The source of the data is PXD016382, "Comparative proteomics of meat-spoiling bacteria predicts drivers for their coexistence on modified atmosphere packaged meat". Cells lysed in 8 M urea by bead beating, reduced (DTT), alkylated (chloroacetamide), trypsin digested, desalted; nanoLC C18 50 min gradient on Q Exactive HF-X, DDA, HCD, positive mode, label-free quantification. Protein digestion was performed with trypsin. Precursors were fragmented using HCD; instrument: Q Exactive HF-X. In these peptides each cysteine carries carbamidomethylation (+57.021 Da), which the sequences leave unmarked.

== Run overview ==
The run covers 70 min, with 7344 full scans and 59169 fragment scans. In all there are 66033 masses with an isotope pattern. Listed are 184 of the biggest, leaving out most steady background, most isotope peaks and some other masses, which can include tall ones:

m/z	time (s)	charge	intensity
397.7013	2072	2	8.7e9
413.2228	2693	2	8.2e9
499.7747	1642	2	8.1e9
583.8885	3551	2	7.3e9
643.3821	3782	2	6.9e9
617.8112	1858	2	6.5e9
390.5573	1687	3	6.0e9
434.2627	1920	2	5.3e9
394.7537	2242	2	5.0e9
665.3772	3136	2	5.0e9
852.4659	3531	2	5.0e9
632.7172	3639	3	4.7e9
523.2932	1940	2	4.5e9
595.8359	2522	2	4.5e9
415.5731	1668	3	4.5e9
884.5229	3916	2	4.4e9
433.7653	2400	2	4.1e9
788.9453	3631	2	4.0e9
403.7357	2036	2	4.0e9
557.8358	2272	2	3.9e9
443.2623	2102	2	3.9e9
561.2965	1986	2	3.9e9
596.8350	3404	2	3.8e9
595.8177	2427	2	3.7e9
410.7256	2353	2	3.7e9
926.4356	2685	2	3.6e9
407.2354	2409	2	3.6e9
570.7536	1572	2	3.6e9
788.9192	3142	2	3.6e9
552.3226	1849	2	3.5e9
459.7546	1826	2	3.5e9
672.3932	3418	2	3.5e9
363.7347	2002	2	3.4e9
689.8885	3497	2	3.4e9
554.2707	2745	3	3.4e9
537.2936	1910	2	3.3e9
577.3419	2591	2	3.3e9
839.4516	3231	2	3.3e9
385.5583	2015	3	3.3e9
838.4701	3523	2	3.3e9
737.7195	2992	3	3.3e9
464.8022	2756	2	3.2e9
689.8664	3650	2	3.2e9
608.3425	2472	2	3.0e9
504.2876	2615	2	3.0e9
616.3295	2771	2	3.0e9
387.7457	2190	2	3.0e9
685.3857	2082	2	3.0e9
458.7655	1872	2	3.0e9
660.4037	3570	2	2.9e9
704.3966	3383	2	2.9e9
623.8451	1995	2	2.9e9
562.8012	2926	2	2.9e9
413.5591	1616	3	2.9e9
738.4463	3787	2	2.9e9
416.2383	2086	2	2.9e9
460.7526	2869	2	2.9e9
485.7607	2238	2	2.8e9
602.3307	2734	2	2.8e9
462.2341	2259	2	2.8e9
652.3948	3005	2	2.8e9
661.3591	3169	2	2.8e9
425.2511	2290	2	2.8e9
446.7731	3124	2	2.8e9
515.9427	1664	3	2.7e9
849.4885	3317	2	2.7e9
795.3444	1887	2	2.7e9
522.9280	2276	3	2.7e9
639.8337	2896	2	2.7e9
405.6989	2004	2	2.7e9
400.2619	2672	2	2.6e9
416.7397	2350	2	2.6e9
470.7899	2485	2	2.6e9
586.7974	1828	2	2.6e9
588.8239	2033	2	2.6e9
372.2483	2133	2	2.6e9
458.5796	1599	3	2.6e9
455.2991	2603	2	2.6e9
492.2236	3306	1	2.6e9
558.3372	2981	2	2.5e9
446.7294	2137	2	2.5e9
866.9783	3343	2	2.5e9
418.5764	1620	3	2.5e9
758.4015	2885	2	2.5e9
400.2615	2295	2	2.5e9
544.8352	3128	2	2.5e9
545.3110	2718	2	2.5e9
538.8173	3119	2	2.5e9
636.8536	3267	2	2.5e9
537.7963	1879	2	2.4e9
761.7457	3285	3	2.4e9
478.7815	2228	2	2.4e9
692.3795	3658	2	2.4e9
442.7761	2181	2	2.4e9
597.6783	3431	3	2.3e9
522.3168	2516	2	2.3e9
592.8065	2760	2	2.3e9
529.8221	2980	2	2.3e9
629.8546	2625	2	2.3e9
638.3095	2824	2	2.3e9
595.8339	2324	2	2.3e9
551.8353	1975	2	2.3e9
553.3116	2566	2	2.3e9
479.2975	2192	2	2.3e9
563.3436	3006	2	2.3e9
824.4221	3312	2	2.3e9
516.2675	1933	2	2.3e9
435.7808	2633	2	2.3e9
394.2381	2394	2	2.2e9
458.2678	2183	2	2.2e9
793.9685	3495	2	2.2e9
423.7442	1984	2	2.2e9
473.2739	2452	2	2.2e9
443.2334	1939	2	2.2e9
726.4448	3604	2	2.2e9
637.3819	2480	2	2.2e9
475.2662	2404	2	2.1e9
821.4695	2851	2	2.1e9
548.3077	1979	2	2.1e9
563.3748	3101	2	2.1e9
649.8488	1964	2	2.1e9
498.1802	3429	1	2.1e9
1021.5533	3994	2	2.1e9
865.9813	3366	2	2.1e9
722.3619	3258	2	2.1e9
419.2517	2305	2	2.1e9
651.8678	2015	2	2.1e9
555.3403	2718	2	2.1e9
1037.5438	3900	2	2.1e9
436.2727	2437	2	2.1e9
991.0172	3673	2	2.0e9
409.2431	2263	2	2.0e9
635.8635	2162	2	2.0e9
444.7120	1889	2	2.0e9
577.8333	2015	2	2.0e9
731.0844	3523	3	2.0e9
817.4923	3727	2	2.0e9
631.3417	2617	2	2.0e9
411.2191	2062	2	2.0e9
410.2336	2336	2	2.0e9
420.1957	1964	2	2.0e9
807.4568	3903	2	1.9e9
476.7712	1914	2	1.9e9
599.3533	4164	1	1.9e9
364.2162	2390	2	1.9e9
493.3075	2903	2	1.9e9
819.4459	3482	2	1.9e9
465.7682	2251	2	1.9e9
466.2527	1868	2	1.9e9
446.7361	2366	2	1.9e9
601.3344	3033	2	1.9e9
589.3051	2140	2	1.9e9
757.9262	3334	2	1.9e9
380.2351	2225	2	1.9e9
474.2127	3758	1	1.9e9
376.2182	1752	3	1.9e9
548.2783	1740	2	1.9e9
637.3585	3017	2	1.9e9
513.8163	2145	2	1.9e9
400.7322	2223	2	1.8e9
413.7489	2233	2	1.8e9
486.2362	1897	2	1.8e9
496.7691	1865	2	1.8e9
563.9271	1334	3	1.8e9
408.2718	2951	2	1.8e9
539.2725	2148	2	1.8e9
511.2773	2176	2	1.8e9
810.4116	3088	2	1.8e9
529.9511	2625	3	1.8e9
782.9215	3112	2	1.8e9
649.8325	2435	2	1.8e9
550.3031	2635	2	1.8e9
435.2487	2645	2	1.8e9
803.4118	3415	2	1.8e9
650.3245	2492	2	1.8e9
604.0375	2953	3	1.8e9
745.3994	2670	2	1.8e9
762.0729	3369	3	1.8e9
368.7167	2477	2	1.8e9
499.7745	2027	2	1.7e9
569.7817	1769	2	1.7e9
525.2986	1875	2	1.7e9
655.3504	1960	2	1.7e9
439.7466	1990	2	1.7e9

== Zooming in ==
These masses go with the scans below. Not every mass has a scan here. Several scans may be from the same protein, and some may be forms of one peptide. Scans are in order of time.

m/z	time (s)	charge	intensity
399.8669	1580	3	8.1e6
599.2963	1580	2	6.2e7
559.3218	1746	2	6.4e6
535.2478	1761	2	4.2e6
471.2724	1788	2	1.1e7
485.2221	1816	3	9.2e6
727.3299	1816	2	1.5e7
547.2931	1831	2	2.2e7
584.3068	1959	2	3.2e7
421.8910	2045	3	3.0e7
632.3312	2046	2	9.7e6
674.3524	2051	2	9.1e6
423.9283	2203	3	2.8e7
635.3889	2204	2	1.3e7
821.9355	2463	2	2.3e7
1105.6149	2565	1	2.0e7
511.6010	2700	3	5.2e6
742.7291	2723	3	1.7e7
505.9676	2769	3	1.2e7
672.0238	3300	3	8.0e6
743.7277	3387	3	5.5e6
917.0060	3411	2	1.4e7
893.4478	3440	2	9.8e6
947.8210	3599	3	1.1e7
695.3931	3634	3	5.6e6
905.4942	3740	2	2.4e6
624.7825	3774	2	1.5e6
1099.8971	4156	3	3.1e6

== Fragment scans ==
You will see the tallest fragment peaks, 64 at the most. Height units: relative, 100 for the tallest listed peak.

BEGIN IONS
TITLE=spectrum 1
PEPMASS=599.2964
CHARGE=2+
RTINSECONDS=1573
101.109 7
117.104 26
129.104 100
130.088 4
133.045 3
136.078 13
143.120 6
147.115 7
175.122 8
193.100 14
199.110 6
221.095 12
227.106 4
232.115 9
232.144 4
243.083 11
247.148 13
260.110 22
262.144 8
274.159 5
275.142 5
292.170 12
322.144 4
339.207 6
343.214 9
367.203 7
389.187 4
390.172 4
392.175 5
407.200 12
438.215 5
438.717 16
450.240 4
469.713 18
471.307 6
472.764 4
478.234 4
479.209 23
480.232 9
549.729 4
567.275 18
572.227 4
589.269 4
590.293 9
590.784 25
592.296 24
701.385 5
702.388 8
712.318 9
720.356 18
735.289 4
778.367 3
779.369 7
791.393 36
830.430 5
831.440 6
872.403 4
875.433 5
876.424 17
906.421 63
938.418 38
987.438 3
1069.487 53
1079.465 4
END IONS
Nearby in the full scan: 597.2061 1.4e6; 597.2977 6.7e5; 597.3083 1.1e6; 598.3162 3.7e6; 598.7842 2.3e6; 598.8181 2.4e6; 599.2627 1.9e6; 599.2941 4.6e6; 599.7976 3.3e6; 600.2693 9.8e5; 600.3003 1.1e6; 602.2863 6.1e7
Peak annotations: 175.122 -> y1, 232.144 -> y2, 392.175 -> y3, 479.209 -> y4, 592.296 -> y5, 720.356 -> y6, 791.393 -> y7, 906.421 -> y8, 1069.487 -> y9, 292.170 -> b2, 407.200 -> b3, 478.234 -> b4, 274.159 -> b2-H2O, 275.142 -> b2-NH3, 389.187 -> b3-H2O, 390.172 -> b3-NH3, 589.269 -> b5-NH3, 101.109 -> a1, 450.240 -> a4, 590.293 -> p-H2O²⁺, 590.784 -> p-NH3²⁺, 133.045 -> immonium C(cam), 136.078 -> immonium Y
First choice: KYDAQLSCGR, 99%
Source protein: DNA topoisomerase 3 (topB, A0A1D2K9H7)

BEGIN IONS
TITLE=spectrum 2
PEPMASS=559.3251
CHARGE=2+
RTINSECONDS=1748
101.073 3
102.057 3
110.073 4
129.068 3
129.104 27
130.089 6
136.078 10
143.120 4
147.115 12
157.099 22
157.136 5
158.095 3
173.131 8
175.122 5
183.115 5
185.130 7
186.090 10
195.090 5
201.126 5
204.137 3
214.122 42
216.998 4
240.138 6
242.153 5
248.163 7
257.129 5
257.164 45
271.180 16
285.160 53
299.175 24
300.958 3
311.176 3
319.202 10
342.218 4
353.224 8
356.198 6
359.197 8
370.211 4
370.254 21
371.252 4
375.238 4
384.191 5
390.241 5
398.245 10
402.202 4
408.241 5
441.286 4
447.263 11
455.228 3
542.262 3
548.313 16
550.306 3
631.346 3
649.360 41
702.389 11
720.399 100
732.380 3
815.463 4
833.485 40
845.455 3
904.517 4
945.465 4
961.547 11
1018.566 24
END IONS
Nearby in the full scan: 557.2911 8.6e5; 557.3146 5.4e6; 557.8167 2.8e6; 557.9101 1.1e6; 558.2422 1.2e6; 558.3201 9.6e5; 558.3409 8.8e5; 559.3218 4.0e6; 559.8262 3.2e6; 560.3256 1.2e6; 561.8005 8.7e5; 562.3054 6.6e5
Peak annotations: 147.115 -> y1, 248.163 -> y2, 319.202 -> y3, 390.241 -> y4, 447.263 -> y5, 548.313 -> y6, 649.360 -> y7, 720.399 -> y8, 833.485 -> y9, 904.517 -> y10, 961.547 -> y11, 1018.566 -> y12, 157.099 -> b2, 214.122 -> b3, 285.160 -> b4, 398.245 -> b5, 130.089 -> y1-NH3, 631.346 -> y7-H2O, 702.389 -> y8-H2O, 408.241 -> y9-H2O²⁺, 129.104 -> a2, 257.164 -> a4, 101.073 -> internal-GA-CO, 129.068 -> internal-GA, 157.136 -> internal-AI-CO, 185.130 -> internal-AI, 186.090 -> internal-GGA, 242.153 -> internal-GAI, 299.175 -> internal-GGAI
First choice: VGGAIATTGAATK, 99%
Source protein: Acetolactate synthase II (CNY62_05720, A0A1D2LGL8)

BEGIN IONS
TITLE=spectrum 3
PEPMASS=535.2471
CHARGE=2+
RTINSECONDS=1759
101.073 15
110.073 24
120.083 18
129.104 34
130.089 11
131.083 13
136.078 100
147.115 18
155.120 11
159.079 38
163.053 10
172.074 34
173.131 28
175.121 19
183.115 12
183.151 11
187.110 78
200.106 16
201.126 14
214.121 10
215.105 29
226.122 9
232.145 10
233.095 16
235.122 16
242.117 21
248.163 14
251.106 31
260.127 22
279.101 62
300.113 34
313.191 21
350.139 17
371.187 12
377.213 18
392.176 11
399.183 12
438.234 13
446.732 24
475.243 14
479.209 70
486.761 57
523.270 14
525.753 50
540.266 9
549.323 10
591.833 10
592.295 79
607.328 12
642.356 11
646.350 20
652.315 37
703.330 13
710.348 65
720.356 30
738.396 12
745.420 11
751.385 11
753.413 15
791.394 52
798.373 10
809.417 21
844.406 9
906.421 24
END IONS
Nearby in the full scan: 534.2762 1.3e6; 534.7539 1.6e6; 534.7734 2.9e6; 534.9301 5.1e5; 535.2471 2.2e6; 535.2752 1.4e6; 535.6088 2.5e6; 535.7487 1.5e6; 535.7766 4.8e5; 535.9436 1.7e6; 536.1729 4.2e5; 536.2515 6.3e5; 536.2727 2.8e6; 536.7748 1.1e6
Relative to scan 1, this peptide measures about 128.10 Da lighter. Recurring here: that scan's y1, y2, y3, y4, y5, y6, y7 and y8. Moved by the same mass: scan 1's b3 to 279.101 (b2 here), b4 to 350.139 (b3 here).
Peak annotations: 175.121 -> y1, 232.145 -> y2, 392.176 -> y3, 479.209 -> y4, 592.295 -> y5, 720.356 -> y6, 791.394 -> y7, 906.421 -> y8, 279.101 -> b2, 350.139 -> b3, 703.330 -> y6-NH3, 251.106 -> a2, 313.191 -> internal-AQL, 101.073 -> immonium Q, 136.078 -> immonium Y
First choice: YDAQLSCGR, 99%
Source protein: DNA topoisomerase 3 (topB, A0A1D2K9H7)

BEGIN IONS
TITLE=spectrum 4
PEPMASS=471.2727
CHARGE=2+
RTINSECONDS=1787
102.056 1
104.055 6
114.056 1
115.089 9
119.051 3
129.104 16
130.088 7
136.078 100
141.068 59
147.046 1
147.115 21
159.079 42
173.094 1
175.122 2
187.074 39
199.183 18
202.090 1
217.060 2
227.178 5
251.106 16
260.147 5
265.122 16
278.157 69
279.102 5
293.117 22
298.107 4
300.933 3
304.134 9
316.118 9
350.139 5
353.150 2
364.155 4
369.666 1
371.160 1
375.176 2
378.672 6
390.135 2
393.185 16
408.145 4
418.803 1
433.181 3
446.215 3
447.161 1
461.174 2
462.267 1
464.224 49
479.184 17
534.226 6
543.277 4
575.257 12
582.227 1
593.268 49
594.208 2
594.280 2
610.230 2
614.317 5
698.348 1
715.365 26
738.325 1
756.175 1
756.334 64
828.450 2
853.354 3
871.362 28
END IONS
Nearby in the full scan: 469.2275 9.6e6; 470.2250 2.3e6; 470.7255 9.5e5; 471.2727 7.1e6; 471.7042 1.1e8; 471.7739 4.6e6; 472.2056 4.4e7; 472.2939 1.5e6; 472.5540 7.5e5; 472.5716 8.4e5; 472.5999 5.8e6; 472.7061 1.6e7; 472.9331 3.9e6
Peak annotations: nothing assigned
First choice: unknown

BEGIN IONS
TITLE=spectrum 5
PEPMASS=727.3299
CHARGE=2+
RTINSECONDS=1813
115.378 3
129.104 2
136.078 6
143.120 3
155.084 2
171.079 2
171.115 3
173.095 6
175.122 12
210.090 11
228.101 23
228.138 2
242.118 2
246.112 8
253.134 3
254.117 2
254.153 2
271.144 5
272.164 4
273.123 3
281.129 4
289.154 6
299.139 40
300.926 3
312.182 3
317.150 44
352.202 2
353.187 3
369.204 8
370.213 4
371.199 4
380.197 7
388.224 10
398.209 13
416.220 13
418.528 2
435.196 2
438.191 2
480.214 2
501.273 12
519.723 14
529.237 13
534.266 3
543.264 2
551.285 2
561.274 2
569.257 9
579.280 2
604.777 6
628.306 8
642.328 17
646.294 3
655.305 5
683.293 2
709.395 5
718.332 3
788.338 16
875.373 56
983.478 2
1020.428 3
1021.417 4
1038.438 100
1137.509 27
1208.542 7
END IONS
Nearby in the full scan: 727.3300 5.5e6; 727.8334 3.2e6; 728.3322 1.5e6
Peak annotations: 175.122 -> y1, 312.182 -> y2, 369.204 -> y3, 529.237 -> y4, 628.306 -> y5, 788.338 -> y6, 875.373 -> y7, 438.191 -> y7²⁺, 1038.438 -> y8, 519.723 -> y8²⁺, 1137.509 -> y9, 569.257 -> y9²⁺, 1208.542 -> y10, 604.777 -> y10²⁺, 655.305 -> y11²⁺, 246.112 -> b3, 317.150 -> b4, 416.220 -> b5, 579.280 -> b6, 1020.428 -> y8-H2O, 1021.417 -> y8-NH3, 646.294 -> y11-H2O²⁺, 228.101 -> b3-H2O, 299.139 -> b4-H2O, 398.209 -> b5-H2O, 561.274 -> b6-H2O, 289.154 -> a4, 388.224 -> a5, 143.120 -> internal-AV-CO, 155.084 -> internal-TA-H2O, 171.115 -> internal-AV, 173.095 -> internal-TA, 254.153 -> internal-TAV-H2O, 272.164 -> internal-TAV, 136.078 -> immonium Y
First choice: GSTAVYSCVCGHR, 99%
Source protein: DNA topoisomerase 3 (topB, A0A1D2K9H7)

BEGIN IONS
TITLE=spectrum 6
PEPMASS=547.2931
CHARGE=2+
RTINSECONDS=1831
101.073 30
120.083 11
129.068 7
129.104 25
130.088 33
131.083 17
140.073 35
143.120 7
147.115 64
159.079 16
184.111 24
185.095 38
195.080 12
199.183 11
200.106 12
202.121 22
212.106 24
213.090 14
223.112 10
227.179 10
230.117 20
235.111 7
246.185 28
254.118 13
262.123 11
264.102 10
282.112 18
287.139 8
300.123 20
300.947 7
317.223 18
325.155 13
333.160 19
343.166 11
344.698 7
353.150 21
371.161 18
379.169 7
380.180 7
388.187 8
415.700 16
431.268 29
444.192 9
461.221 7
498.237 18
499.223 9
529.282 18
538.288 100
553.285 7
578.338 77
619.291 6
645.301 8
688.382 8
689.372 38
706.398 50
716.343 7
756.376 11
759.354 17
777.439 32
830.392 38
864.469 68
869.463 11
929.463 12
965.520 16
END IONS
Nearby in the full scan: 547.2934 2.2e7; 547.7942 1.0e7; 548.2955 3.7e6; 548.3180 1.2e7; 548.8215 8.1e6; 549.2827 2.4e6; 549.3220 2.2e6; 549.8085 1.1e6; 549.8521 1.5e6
Peak annotations: 147.115 -> y1, 246.185 -> y2, 317.223 -> y3, 431.268 -> y4, 578.338 -> y5, 706.398 -> y6, 777.439 -> y7, 864.469 -> y8, 965.520 -> y9, 230.117 -> b2, 388.187 -> b4, 129.104 -> y1-H2O, 130.088 -> y1-NH3, 689.372 -> y6-NH3, 212.106 -> b2-H2O, 213.090 -> b2-NH3, 300.123 -> b3-NH3, 371.161 -> b4-NH3, 498.237 -> b5-H2O, 499.223 -> b5-NH3, 759.354 -> b7-H2O, 830.392 -> b8-H2O, 929.463 -> b9-H2O, 101.073 -> a1, 202.121 -> a2, 538.288 -> p-H2O²⁺, 131.083 -> internal-SA-CO, 159.079 -> internal-SA, 200.106 -> internal-AQ, 262.123 -> internal-FN, 287.139 -> internal-SAQ, 333.160 -> internal-FNA, 461.221 -> internal-AQFN, 120.083 -> immonium F
First choice: QTSAQFNAVK, 99%
Source protein: DNA topoisomerase 3 (topB, A0A1D2K9H7)

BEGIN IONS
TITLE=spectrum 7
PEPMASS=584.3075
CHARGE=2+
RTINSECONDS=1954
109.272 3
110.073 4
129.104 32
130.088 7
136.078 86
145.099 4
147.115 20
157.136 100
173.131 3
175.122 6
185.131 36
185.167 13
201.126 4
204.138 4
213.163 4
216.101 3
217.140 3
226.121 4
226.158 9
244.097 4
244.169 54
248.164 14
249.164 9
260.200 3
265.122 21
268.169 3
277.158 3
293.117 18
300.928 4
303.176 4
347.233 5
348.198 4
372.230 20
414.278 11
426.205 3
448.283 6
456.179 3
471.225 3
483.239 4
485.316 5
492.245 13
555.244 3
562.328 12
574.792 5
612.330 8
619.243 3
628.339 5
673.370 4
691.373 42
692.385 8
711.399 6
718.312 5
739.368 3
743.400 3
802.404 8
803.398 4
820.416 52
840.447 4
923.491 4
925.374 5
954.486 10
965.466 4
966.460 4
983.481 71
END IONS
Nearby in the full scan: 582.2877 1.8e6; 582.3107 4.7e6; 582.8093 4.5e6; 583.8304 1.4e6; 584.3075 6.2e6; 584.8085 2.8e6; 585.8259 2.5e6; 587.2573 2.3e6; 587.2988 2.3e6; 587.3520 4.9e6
Peak annotations: 147.115 -> y1, 248.164 -> y2, 347.233 -> y3, 448.283 -> y4, 562.328 -> y5, 691.373 -> y6, 820.416 -> y7, 983.481 -> y8, 492.245 -> y8²⁺, 185.131 -> b2, 348.198 -> b3, 129.104 -> y1-H2O, 130.088 -> y1-NH3, 802.404 -> y7-H2O, 965.466 -> y8-H2O, 966.460 -> y8-NH3, 483.239 -> y8-H2O²⁺, 157.136 -> a2, 173.131 -> internal-TV-CO, 201.126 -> internal-TV, 216.101 -> internal-NT, 244.097 -> internal-EN, 249.164 -> internal-LY-CO, 265.122 -> internal-YE-CO, 277.158 -> internal-LY, 293.117 -> internal-YE, 136.078 -> immonium Y
First choice: ALYEENTVTK, 99%
Source protein: DNA topoisomerase 3 (topB, A0A1D2K9H7)

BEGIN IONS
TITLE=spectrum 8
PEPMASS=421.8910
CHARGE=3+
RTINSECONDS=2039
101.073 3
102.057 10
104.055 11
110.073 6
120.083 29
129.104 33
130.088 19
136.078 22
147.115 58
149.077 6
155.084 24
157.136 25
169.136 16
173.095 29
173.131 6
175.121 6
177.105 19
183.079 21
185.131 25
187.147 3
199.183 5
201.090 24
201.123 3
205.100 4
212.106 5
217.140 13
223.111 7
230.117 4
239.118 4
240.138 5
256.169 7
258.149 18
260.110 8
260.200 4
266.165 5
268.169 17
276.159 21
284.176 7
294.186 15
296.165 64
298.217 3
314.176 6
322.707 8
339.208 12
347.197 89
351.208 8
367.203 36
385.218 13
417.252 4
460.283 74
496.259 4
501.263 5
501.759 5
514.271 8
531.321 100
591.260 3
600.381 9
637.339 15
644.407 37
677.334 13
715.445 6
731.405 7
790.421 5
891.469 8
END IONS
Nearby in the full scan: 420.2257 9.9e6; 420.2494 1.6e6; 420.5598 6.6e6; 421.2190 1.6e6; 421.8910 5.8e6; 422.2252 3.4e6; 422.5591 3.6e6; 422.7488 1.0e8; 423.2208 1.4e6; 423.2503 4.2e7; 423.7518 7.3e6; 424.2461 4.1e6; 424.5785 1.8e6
Peak annotations: 147.115 -> y1, 284.176 -> y2, 514.271 -> y4, 677.334 -> y5, 790.421 -> y6, 891.469 -> y7, 129.104 -> y1-H2O, 130.088 -> y1-NH3, 266.165 -> y2-H2O, 496.259 -> y4-H2O, 501.263 -> y8-H2O²⁺, 501.759 -> y8-NH3²⁺, 217.140 -> a2, 101.073 -> immonium Q, 102.057 -> immonium E, 104.055 -> immonium M, 110.073 -> immonium H, 136.078 -> immonium Y
First choice: IMQTLYETHK, 99%
Source protein: DNA topoisomerase 3 (topB, A0A1D2K9H7)

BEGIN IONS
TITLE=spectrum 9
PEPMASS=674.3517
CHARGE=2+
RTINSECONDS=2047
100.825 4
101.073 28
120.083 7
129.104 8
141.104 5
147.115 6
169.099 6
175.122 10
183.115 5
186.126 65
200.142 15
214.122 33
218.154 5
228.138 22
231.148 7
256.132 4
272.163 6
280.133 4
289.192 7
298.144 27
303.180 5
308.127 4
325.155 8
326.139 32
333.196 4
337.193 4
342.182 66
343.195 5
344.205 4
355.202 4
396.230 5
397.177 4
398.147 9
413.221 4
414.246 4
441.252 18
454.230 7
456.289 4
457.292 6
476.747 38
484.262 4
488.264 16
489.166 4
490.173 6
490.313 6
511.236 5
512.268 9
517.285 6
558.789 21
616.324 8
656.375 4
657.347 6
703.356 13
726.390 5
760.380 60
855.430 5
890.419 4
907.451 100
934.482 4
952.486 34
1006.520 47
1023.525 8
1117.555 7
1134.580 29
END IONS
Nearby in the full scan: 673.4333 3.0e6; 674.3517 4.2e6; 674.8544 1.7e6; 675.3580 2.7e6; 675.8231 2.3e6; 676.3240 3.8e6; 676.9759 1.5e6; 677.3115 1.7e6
Peak annotations: 175.122 -> y1, 303.180 -> y2, 488.264 -> y4, 616.324 -> y5, 703.356 -> y6, 760.380 -> y7, 907.451 -> y8, 454.230 -> y8²⁺, 1006.520 -> y9, 1134.580 -> y10, 214.122 -> b2, 342.182 -> b3, 441.252 -> b4, 890.419 -> y8-NH3, 1117.555 -> y10-NH3, 558.789 -> y10-H2O²⁺, 325.155 -> b3-NH3, 186.126 -> a2, 200.142 -> internal-VQ-CO, 228.138 -> internal-VQ, 101.073 -> immonium Q, 120.083 -> immonium F
First choice: NVQVFGSQGQQR, 99%
Source protein: DNA replication and repair protein RecF (recF, A0A1D2LGQ6)

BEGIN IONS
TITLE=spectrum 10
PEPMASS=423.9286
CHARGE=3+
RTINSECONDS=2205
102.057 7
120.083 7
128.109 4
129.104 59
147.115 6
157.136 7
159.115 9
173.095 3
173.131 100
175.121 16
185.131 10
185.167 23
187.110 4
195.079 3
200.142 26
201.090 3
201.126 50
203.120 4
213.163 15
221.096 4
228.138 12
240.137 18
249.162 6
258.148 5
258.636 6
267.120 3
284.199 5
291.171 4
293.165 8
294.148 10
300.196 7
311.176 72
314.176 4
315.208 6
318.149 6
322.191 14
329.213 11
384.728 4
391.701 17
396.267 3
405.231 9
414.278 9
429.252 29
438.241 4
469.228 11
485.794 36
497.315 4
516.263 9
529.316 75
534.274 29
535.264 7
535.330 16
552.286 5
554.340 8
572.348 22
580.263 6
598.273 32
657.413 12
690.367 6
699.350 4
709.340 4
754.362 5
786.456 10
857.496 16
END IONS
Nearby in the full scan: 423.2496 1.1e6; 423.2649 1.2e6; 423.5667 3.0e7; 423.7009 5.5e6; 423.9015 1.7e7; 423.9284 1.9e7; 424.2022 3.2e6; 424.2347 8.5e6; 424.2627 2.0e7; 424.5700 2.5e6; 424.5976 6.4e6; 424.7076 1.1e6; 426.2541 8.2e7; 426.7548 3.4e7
Peak annotations: 175.121 -> y1, 529.316 -> y5, 657.413 -> y6, 329.213 -> y6²⁺, 786.456 -> y7, 857.496 -> y8, 429.252 -> y8²⁺, 485.794 -> y9²⁺, 535.330 -> y10²⁺, 201.126 -> b2, 300.196 -> b3, 384.728 -> y7-H2O²⁺, 173.131 -> a2, 240.137 -> internal-SVA-H2O, 258.148 -> internal-SVA, 284.199 -> internal-VLA, 314.176 -> internal-LAE, 102.057 -> immonium E
First choice: SLVLAEKPSVAR, 99%
Source protein: DNA topoisomerase 3 (topB, A0A1D2K9H7)
Probably mixed in: KSVVTGVEM[Oxidation]FR, charge 3, m/z 423.57; its peaks: 315.208 -> b3, 322.191 -> y2, 414.278 -> b4, 469.228 -> y3, 572.348 -> b6, 598.273 -> y4, 754.362 -> y6

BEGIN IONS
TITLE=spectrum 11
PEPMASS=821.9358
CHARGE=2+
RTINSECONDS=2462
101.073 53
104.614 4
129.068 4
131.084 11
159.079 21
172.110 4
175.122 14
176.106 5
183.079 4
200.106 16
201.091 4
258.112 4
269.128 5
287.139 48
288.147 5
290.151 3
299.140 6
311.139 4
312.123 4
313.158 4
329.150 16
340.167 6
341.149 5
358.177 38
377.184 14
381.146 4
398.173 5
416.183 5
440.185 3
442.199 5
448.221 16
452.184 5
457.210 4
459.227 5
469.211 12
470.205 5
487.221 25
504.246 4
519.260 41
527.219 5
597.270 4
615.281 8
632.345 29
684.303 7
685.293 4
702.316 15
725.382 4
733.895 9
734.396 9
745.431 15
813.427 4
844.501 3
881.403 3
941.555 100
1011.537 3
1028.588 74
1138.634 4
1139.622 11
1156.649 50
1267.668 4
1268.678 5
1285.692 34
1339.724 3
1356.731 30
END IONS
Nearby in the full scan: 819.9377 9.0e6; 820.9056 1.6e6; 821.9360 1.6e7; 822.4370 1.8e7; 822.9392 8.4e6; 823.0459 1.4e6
Peak annotations: 175.122 -> y1, 290.151 -> y2, 377.184 -> y3, 448.221 -> y4, 519.260 -> y5, 632.345 -> y6, 745.431 -> y7, 844.501 -> y8, 941.555 -> y9, 1028.588 -> y10, 1156.649 -> y11, 1285.692 -> y12, 1356.731 -> y13, 159.079 -> b2, 287.139 -> b3, 358.177 -> b4, 487.221 -> b5, 615.281 -> b6, 702.316 -> b7, 1138.634 -> y11-H2O, 1139.622 -> y11-NH3, 733.895 -> y14-H2O²⁺, 269.128 -> b3-H2O, 340.167 -> b4-H2O, 341.149 -> b4-NH3, 469.211 -> b5-H2O, 597.270 -> b6-H2O, 684.303 -> b7-H2O, 685.293 -> b7-NH3, 131.084 -> a2, 459.227 -> a5, 813.427 -> p-NH3²⁺, 172.110 -> internal-AQ-CO, 183.079 -> internal-AE-H2O, 200.106 -> internal-AQ, 201.091 -> internal-AE, 258.112 -> internal-EQ, 311.139 -> internal-QAE-H2O, 313.158 -> internal-QSP, 329.150 -> internal-QAE, 416.183 -> internal-AEQS, 442.199 -> internal-EQSP, 457.210 -> internal-QAEQ, 101.073 -> immonium Q, 734.396 -> y14-H2O²⁺ isotope
First choice: SAQAEQSPVIIAASDR, 99%
Source protein: 2-deoxy-5-keto-D-gluconic acid 6-phosphate aldolase (fba, A0A1D2K7P8)

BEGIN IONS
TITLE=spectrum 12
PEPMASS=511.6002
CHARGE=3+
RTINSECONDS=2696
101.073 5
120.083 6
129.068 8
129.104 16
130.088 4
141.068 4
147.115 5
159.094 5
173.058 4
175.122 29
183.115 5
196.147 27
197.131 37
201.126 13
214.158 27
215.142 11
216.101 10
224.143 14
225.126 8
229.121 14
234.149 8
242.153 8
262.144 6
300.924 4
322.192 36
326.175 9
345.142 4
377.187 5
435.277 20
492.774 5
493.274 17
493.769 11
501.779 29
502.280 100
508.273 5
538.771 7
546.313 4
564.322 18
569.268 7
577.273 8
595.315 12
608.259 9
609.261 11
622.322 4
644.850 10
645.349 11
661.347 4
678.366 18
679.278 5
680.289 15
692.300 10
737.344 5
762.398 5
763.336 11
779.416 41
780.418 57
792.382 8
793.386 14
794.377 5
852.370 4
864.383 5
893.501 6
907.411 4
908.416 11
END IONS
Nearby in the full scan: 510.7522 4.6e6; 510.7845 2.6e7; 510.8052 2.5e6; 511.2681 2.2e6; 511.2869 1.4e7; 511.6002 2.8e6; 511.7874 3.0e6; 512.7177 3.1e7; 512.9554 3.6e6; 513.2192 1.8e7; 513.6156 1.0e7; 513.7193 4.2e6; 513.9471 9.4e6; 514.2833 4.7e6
Peak annotations: 147.115 -> y1, 262.144 -> y2, 577.273 -> y4, 692.300 -> y5, 763.336 -> y6, 864.383 -> y7, 129.104 -> y1-H2O, 130.088 -> y1-NH3, 159.094 -> immonium W
First choice: LKTPDLTADWEDK isolated at M+1, 90%
Source protein: DNA topoisomerase 3 (topB, A0A1D2K9H7)

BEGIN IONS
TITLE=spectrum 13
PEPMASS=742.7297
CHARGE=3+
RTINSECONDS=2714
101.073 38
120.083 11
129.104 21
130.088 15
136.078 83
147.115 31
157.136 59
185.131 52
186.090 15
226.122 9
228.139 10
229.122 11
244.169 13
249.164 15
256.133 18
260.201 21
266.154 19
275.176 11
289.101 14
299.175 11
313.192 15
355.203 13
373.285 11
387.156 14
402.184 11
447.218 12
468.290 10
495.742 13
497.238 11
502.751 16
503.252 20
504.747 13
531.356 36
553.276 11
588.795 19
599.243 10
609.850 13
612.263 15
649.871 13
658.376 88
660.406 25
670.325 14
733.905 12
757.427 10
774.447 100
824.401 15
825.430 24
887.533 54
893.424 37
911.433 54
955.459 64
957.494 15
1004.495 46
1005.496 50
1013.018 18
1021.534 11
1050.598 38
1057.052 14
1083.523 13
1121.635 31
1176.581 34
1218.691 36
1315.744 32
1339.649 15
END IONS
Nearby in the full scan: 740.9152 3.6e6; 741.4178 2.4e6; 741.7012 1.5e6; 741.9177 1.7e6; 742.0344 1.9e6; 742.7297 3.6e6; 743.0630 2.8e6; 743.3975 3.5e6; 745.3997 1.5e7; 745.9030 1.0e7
Peak annotations: 147.115 -> y1, 260.201 -> y2, 373.285 -> y3, 531.356 -> y5, 660.406 -> y6, 774.447 -> y7, 887.533 -> y8, 1050.598 -> y9, 1121.635 -> y10, 1218.691 -> y11, 609.850 -> y11²⁺, 1315.744 -> y12, 658.376 -> y12²⁺, 957.494 -> y18²⁺, 1021.534 -> y19²⁺, 1057.052 -> y20²⁺, 185.131 -> b2, 313.192 -> b3, 824.401 -> b8, 911.433 -> b9, 504.747 -> b10²⁺, 553.276 -> b11²⁺, 1176.581 -> b12, 588.795 -> b12²⁺, 1339.649 -> b13, 670.325 -> b13²⁺, 129.104 -> y1-H2O, 130.088 -> y1-NH3, 757.427 -> y7-NH3, 1013.018 -> y19-NH3²⁺, 893.424 -> b9-H2O, 447.218 -> b9-H2O²⁺, 495.742 -> b10-H2O²⁺, 157.136 -> a2, 228.139 -> internal-LN, 266.154 -> internal-PPA, 101.073 -> immonium Q, 136.078 -> immonium Y
First choice: LAQSEGHTSPPAYLNEGTLLK, 99%
Source protein: DNA topoisomerase 3 (topB, A0A1D2K9H7)

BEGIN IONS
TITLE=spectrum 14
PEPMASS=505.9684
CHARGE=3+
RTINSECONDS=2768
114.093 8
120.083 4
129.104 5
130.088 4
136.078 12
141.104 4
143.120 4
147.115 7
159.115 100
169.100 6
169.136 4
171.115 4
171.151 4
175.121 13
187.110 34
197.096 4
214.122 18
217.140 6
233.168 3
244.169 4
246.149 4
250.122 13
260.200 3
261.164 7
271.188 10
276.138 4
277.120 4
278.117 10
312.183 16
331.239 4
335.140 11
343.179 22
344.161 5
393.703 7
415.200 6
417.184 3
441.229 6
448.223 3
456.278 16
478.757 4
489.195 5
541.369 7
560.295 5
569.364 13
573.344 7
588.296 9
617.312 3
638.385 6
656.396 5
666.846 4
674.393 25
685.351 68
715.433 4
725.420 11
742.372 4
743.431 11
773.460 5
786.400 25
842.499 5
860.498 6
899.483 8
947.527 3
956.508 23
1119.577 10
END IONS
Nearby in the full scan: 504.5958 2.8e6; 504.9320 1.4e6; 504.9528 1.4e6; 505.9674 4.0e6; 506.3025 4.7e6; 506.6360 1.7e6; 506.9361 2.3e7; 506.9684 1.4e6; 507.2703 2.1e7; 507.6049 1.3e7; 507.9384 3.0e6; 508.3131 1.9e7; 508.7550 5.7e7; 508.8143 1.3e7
Peak annotations: 147.115 -> y1, 260.200 -> y2, 331.239 -> y3, 573.344 -> y5, 674.393 -> y6, 773.460 -> y7, 860.498 -> y8, 947.527 -> y9, 456.278 -> b3, 569.364 -> b4, 656.396 -> b5, 743.431 -> b6, 842.499 -> b7, 129.104 -> y1-H2O, 130.088 -> y1-NH3, 638.385 -> b5-H2O, 725.420 -> b6-H2O, 541.369 -> a4, 715.433 -> a6
First choice: RLWISSVTNQAIK, 99%
Source protein: DNA topoisomerase 3 (topB, A0A1D2K9H7)
Probably mixed in: SVVNYGLTPFEHR, charge 3, m/z 506.94; its peaks: 175.121 -> y1, 187.110 -> b2, 312.183 -> y2, 441.229 -> y3, 588.296 -> y4, 685.351 -> y5, 786.400 -> y6, 899.483 -> y7, 956.508 -> y8, 1119.577 -> y9

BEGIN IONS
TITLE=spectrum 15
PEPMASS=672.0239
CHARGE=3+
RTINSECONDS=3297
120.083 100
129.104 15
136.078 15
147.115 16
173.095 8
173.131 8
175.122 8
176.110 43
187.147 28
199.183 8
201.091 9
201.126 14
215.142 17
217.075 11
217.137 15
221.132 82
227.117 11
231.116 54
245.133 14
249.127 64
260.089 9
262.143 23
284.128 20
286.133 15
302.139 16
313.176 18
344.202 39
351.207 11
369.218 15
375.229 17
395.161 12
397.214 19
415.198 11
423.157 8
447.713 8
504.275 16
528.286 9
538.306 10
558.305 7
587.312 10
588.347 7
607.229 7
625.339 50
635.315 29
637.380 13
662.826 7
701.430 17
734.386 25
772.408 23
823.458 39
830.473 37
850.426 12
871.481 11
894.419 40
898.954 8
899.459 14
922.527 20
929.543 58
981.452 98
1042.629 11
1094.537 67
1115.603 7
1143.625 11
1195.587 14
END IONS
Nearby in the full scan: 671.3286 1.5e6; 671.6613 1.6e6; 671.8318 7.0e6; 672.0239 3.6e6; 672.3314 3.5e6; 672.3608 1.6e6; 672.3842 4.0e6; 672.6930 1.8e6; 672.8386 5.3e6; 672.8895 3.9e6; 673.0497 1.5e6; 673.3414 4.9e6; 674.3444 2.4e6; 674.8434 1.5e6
Peak annotations: 227.117 -> y2, 415.198 -> y4, 528.286 -> y5, 625.339 -> y6, 313.176 -> y6²⁺, 772.408 -> y7, 871.481 -> y8, 1115.603 -> y10, 558.305 -> y10²⁺, 587.312 -> b5, 899.459 -> b8, 120.083 -> immonium F
First choice: SKIEEPNTPFVFPLTSHA, 90%
Source protein: N-acetyltransferase domain-containing protein (BTBSAS_20130, A0A2X0R2E7)
Probably mixed in: FTLSCVMEIDK, charge 2, m/z 671.83; its peaks: 147.115 -> y1, 249.127 -> b2, 262.143 -> y2, 375.229 -> y3, 504.275 -> y4, 635.315 -> y5, 734.386 -> y6, 894.419 -> y7, 981.452 -> y8, 1094.537 -> y9, 1195.587 -> y10

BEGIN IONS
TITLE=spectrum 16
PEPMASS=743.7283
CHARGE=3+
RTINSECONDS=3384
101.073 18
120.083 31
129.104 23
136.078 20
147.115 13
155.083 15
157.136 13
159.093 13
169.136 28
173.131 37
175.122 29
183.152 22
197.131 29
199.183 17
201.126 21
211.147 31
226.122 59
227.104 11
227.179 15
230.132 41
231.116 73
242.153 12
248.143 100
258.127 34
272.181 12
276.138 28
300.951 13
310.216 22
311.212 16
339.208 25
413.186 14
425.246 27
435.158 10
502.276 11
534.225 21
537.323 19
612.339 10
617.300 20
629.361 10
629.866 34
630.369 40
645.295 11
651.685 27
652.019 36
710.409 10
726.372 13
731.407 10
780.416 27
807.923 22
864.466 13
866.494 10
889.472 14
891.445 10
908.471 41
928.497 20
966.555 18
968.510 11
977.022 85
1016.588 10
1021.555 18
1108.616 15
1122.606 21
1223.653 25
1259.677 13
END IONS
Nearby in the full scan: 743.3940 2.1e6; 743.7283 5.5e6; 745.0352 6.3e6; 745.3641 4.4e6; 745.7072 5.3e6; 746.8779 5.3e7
Peak annotations: 175.122 -> y1, 537.323 -> y4, 780.416 -> y6, 908.471 -> y7, 1021.555 -> y8, 1122.606 -> y9, 1223.653 -> y10, 807.923 -> y13²⁺, 864.466 -> y14²⁺, 928.497 -> y16²⁺, 977.022 -> y17²⁺, 651.685 -> y17³⁺, 276.138 -> b2, 891.445 -> y7-NH3, 502.276 -> y8-H2O²⁺, 968.510 -> y17-NH3²⁺, 258.127 -> b2-H2O, 413.186 -> b4-NH3, 101.073 -> a1, 248.143 -> a2, 226.122 -> internal-PGA, 242.153 -> internal-GAL, 339.208 -> internal-PGAL, 617.300 -> internal-PGALYD, 120.083 -> immonium F, 136.078 -> immonium Y, 652.019 -> y17³⁺ isotope
First choice: QFPGALYDLTTLQQDAYKR isolated at M+1, 99%
Source protein: DNA topoisomerase 3 (topB, A0A1D2K9H7)

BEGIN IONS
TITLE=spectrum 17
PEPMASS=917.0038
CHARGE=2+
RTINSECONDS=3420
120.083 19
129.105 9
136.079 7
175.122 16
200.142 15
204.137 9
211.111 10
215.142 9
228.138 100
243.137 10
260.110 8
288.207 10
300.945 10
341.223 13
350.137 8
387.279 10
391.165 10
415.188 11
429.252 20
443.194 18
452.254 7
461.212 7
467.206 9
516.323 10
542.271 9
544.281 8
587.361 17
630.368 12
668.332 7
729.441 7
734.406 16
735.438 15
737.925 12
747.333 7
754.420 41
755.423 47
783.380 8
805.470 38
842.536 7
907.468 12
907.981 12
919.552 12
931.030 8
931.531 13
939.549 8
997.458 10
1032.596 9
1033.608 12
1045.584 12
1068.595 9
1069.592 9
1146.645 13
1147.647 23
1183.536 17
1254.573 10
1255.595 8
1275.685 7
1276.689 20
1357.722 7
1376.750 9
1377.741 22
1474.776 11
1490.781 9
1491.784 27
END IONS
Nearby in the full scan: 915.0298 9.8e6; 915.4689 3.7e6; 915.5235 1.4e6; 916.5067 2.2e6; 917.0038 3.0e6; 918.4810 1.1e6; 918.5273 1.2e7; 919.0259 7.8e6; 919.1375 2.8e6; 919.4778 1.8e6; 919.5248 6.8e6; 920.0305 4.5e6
Peak annotations: 175.122 -> y1, 288.207 -> y2, 387.279 -> y3, 516.323 -> y4, 587.361 -> y5, 805.470 -> y7, 1032.596 -> y9, 1146.645 -> y10, 1275.685 -> y11, 1376.750 -> y12, 1490.781 -> y13, 228.138 -> b2, 341.223 -> b3, 211.111 -> b2-NH3, 668.332 -> b6-NH3, 200.142 -> a2, 120.083 -> immonium F, 1033.608 -> y9 isotope, 1147.647 -> y10 isotope, 1276.689 -> y11 isotope, 1377.741 -> y12 isotope, 1491.784 -> y13 isotope
First choice: ININTENNIAFAEVLR isolated at M+2, 90%; alternatively ININ[Deamidated]TENNIAFAEVLR isolated at M+1, 5%
Deamidation and a 13C precursor both add about 1 Da.
Source protein: 2-deoxy-5-keto-D-gluconic acid 6-phosphate aldolase (fba, A0A1D2K7P8)

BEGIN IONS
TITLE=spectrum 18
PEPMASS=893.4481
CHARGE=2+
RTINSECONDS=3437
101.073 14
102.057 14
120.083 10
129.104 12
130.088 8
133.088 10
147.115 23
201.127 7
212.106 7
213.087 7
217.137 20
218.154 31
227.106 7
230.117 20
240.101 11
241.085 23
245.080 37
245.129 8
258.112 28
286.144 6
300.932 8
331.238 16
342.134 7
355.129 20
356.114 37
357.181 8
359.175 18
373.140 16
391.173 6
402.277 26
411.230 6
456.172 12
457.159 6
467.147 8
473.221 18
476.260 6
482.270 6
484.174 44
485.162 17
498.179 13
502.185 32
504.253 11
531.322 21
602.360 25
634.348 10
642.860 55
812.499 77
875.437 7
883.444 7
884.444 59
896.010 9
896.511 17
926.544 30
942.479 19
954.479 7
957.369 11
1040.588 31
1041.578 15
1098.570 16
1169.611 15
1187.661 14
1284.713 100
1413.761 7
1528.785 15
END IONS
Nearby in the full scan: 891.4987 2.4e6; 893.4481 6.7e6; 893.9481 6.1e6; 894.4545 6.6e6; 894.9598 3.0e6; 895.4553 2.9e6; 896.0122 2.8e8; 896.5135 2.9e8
Peak annotations: 147.115 -> y1, 218.154 -> y2, 331.238 -> y3, 402.277 -> y4, 531.322 -> y5, 602.360 -> y6, 812.499 -> y8, 926.544 -> y9, 1040.588 -> y10, 1187.661 -> y11, 1284.713 -> y12, 642.860 -> y12²⁺, 1413.761 -> y13, 1528.785 -> y14, 258.112 -> b2, 373.140 -> b3, 502.185 -> b4, 129.104 -> y1-H2O, 130.088 -> y1-NH3, 201.127 -> y2-NH3, 634.348 -> y12-NH3²⁺, 240.101 -> b2-H2O, 241.085 -> b2-NH3, 355.129 -> b3-H2O, 356.114 -> b3-NH3, 484.174 -> b4-H2O, 485.162 -> b4-NH3, 957.369 -> b8-NH3, 101.073 -> a1, 230.117 -> a2, 884.444 -> p-H2O²⁺, 212.106 -> internal-NP, 227.106 -> internal-EP, 245.080 -> internal-ED, 342.134 -> internal-DEP, 359.175 -> internal-PFN, 411.230 -> internal-PLAE, 473.221 -> internal-PFNN, 482.270 -> internal-PLAEA, 102.057 -> immonium E, 120.083 -> immonium F
First choice: QEDEPFNNPLAEALAK, 99%
Source protein: DNA topoisomerase 3 (topB, A0A1D2K9H7)

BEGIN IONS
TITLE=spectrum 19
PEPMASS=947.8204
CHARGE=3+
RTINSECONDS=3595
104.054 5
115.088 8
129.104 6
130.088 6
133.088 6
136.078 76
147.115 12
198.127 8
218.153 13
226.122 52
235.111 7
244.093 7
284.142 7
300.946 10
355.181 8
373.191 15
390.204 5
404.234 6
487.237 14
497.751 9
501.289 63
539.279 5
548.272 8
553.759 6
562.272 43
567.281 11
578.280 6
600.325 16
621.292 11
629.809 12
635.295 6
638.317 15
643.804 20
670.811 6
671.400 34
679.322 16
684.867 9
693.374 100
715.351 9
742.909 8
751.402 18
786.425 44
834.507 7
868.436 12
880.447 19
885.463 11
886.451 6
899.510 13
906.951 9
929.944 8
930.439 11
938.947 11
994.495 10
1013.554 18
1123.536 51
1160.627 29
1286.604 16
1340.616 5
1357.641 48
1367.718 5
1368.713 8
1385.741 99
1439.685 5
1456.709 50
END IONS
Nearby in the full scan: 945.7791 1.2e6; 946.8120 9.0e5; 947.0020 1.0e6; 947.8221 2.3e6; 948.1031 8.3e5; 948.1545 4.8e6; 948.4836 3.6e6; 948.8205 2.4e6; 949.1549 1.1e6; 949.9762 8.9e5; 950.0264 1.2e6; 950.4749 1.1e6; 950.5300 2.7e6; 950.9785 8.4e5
Peak annotations: 147.115 -> y1, 218.153 -> y2, 404.234 -> y3, 501.289 -> y4, 671.400 -> y6, 786.425 -> y7, 899.510 -> y8, 1013.554 -> y9, 1160.627 -> y10, 1385.741 -> y12, 693.374 -> y12²⁺, 742.909 -> y13²⁺, 567.281 -> b5, 284.142 -> b5²⁺, 638.317 -> b6, 751.402 -> b7, 880.447 -> b8, 994.495 -> b9, 497.751 -> b9²⁺, 1123.536 -> b10, 562.272 -> b10²⁺, 1286.604 -> b11, 643.804 -> b11²⁺, 1357.641 -> b12, 679.322 -> b12²⁺, 1456.709 -> b13, 129.104 -> y1-H2O, 130.088 -> y1-NH3, 1368.713 -> y12-NH3, 684.867 -> y12-NH3²⁺, 621.292 -> b6-NH3, 553.759 -> b10-NH3²⁺, 635.295 -> b11-NH3²⁺, 1340.616 -> b12-NH3, 670.811 -> b12-NH3²⁺, 1439.685 -> b13-NH3, 198.127 -> internal-PQ-CO, 226.122 -> internal-PQ, 235.111 -> internal-YA, 355.181 -> internal-PWA, 373.191 -> internal-PQF, 487.237 -> internal-PQFN, 600.325 -> internal-PQFNL, 715.351 -> internal-PQFNLN[Deamidated], 104.054 -> immonium M, 136.078 -> immonium Y
First choice: AMLNHALENEYAVPQFNLN[Deamidated]GLPWAK, 99%
Source protein: 2-deoxy-5-keto-D-gluconic acid 6-phosphate aldolase (fba, A0A1D2K7P8)

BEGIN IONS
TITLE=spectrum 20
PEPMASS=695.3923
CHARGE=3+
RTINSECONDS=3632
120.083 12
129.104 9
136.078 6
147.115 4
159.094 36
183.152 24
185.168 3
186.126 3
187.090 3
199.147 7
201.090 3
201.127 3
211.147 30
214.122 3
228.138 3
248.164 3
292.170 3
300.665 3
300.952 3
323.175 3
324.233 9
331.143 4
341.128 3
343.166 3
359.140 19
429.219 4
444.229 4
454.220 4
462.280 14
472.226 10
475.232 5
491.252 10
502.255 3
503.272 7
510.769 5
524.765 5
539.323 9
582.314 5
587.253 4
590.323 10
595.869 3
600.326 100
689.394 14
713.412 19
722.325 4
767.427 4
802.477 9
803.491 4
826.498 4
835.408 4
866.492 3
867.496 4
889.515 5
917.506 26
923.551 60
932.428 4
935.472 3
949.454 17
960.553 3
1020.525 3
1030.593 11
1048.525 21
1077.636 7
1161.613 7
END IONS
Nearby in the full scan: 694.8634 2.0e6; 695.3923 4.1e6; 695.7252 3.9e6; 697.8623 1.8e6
Peak annotations: 147.115 -> y1, 503.272 -> y4, 600.326 -> y5, 300.665 -> y5²⁺, 713.412 -> y6, 826.498 -> y7, 923.551 -> y8, 462.280 -> y8²⁺, 292.170 -> b2, 722.325 -> b5, 835.408 -> b6, 949.454 -> b7, 475.232 -> b7²⁺, 1048.525 -> b8, 524.765 -> b8²⁺, 1161.613 -> b9, 129.104 -> y1-H2O, 932.428 -> b7-NH3, 1020.525 -> a8, 183.152 -> internal-LP-CO, 186.126 -> internal-NV-CO, 211.147 -> internal-LP, 214.122 -> internal-NV, 228.138 -> internal-LN, 323.175 -> internal-PPQ, 324.233 -> internal-LPI, 343.166 -> internal-DLN, 444.229 -> internal-KEW, 454.220 -> internal-PPQM, 136.078 -> immonium Y, 159.094 -> immonium W
First choice: YKEWDLNVLPIIPPQMK, 99%
Source protein: DNA topoisomerase 3 (topB, A0A1D2K9H7)

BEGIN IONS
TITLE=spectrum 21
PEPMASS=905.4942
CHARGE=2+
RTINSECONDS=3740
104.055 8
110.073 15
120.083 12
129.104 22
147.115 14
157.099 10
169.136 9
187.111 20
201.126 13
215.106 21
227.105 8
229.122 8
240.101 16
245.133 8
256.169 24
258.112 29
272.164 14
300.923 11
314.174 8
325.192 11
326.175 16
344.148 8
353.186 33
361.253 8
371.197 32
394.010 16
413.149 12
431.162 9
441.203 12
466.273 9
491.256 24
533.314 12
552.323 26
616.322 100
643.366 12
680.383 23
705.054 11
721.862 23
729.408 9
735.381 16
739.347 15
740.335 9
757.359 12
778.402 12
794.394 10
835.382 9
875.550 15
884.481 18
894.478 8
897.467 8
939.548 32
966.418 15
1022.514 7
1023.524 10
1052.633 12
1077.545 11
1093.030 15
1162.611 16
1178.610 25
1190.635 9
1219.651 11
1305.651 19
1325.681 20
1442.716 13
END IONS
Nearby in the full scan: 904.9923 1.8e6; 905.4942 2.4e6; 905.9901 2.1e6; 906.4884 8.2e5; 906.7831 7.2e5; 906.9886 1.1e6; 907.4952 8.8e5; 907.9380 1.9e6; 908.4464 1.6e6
Peak annotations: 147.115 -> y1, 616.322 -> y5, 729.408 -> y6, 939.548 -> y8, 1052.633 -> y9, 431.162 -> b3, 757.359 -> b6, 129.104 -> y1-H2O, 552.323 -> y5-CH4SO, 875.550 -> y8-CH4SO, 413.149 -> b3-H2O, 739.347 -> b6-H2O, 740.335 -> b6-NH3, 104.055 -> immonium M
First choice: EWDLNVLPIIPPQM[Oxidation]K isolated at M+1, 80%
Source protein: DNA topoisomerase 3 (topB, A0A1D2K9H7), if the peptide is right

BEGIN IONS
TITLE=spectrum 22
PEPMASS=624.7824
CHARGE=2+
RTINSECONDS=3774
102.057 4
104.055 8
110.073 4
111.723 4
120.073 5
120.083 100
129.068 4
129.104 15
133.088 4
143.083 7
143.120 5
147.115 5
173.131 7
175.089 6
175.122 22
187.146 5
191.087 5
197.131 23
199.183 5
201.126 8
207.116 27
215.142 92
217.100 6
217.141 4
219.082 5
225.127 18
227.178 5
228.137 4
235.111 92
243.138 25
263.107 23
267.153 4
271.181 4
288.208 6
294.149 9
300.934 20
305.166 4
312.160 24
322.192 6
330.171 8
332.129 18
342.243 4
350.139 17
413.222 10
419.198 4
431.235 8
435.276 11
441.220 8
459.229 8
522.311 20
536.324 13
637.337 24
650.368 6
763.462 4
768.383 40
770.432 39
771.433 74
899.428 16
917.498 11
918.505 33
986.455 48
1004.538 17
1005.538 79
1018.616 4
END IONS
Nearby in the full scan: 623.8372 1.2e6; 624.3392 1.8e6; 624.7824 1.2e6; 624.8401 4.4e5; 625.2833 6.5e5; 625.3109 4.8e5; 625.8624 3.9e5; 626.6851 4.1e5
Peak annotations: 175.122 -> y1, 322.192 -> y2, 435.276 -> y3, 522.311 -> y4, 637.337 -> y5, 768.383 -> y6, 986.455 -> y8, 263.107 -> b2, 305.166 -> y2-NH3, 235.111 -> a2, 104.055 -> immonium M, 120.083 -> immonium F
First choice: DFAM[Oxidation]MDSLFR, 98%
Source protein: DNA primase (CNY62_02555, A0A291BW09)

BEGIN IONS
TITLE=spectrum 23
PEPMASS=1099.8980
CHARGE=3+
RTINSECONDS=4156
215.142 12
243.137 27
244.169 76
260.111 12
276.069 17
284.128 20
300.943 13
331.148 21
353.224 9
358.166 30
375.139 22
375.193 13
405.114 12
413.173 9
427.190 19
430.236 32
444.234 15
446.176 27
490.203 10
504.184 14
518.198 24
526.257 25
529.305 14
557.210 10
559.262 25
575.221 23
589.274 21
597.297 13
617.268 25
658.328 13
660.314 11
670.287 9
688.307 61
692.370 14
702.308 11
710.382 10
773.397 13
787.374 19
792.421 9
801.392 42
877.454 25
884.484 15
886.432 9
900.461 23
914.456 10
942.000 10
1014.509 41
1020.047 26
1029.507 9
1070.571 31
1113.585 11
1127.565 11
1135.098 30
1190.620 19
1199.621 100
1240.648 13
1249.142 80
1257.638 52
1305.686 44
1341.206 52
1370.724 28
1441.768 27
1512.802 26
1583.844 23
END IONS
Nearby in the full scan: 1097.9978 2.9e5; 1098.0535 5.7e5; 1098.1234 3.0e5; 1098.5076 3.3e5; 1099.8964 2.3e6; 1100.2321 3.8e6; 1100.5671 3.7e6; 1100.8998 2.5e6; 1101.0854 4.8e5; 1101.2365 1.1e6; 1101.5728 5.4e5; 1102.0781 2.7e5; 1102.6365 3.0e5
Peak annotations: 244.169 -> y2, 430.236 -> y4, 529.305 -> y5, 692.370 -> y6, 877.454 -> y8, 1014.509 -> y9, 1113.585 -> y10, 1257.638 -> y12, 1370.724 -> y13, 1441.768 -> y14, 1512.802 -> y15, 1583.844 -> y16, 792.421 -> y16²⁺, 884.484 -> y18²⁺, 942.000 -> y19²⁺, 1020.047 -> y21²⁺, 1070.571 -> y22²⁺, 1135.098 -> y23²⁺, 1199.621 -> y24²⁺, 1249.142 -> y25²⁺, 1305.686 -> y26²⁺, 1341.206 -> y27²⁺, 243.137 -> b2, 358.166 -> b3, 518.198 -> b4, 617.268 -> b5, 688.307 -> b6, 801.392 -> b7, 900.461 -> b8, 1029.507 -> b9, 215.142 -> a2, 490.203 -> a4, 589.274 -> a5, 660.314 -> a6, 773.397 -> a7, 260.111 -> internal-CV, 276.069 -> internal-DC, 284.128 -> internal-GEP, 331.148 -> internal-CVA, 375.139 -> internal-DCV, 405.114 -> internal-EDC, 444.234 -> internal-CVAL, 446.176 -> internal-DCVA, 504.184 -> internal-EDCV
First choice: LEDCVALVEETGVDALAAALGSVHGQYVGEPK, 99%
Source protein: 2-deoxy-5-keto-D-gluconic acid 6-phosphate aldolase (fba, A0A1D2K7P8)

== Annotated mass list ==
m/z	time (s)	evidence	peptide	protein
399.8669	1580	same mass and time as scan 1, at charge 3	KYDAQLSCGR	topB
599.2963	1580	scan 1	KYDAQLSCGR	topB
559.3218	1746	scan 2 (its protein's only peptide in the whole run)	VGGAIATTGAATK	Acetolactate synthase II (A0A1D2LGL8) (rests on one peptide)
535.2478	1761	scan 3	YDAQLSCGR	topB
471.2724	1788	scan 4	no label	-
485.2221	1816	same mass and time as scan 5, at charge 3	GSTAVYSCVCGHR	topB
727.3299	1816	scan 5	GSTAVYSCVCGHR	topB
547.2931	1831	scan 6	QTSAQFNAVK	topB
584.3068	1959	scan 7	ALYEENTVTK	topB
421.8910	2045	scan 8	IMQTLYETHK	topB
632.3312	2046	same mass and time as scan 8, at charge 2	IMQTLYETHK	topB
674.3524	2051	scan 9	NVQVFGSQGQQR	recF
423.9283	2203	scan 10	SLVLAEKPSVAR	topB
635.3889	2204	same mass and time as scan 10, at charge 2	SLVLAEKPSVAR	topB
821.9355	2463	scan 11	SAQAEQSPVIIAASDR	fba
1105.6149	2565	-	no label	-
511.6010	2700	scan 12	LKTPDLTADWEDK isolated at M+1	topB
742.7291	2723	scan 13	LAQSEGHTSPPAYLNEGTLLK	topB
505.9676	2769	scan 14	RLWISSVTNQAIK	topB
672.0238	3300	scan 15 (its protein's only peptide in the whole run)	SKIEEPNTPFVFPLTSHA	N-acetyltransferase domain-containing protein (A0A2X0R2E7) (rests on one peptide)
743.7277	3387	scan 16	QFPGALYDLTTLQQDAYKR isolated at M+1	topB
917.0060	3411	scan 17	ININTENNIAFAEVLR isolated at M+2	fba
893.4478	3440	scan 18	QEDEPFNNPLAEALAK	topB
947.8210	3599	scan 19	AMLNHALENEYAVPQFNLN[Deamidated]GLPWAK	fba
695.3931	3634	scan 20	YKEWDLNVLPIIPPQMK	topB
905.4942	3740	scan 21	EWDLNVLPIIPPQM[Oxidation]K isolated at M+1 (uncertain)	topB, if the peptide is right
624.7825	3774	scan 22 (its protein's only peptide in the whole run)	DFAM[Oxidation]MDSLFR	DNA primase (A0A291BW09) (rests on one peptide)
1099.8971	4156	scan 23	LEDCVALVEETGVDALAAALGSVHGQYVGEPK	fba

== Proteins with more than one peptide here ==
- Scans 1, 3, 5, 6, 7, 8, 10, 12, 13, 14, 16, 18 and 20: 13 peptides of DNA topoisomerase 3 (topB, A0A1D2K9H7). These scans cover residues 3-14, 57-73, 79-88, 129-141, 181-190, 267-285, 296-305, 432-441, 456-476, 545-557, 655-667 and 699-714 of its 721 residues. Scan 21 may belong here too.
- Scans 11, 17, 19 and 23: 4 peptides of 2-deoxy-5-keto-D-gluconic acid 6-phosphate aldolase (fba, A0A1D2K7P8). These scans cover residues 8-32, 37-52, 157-188 and 229-244 of its 284 residues.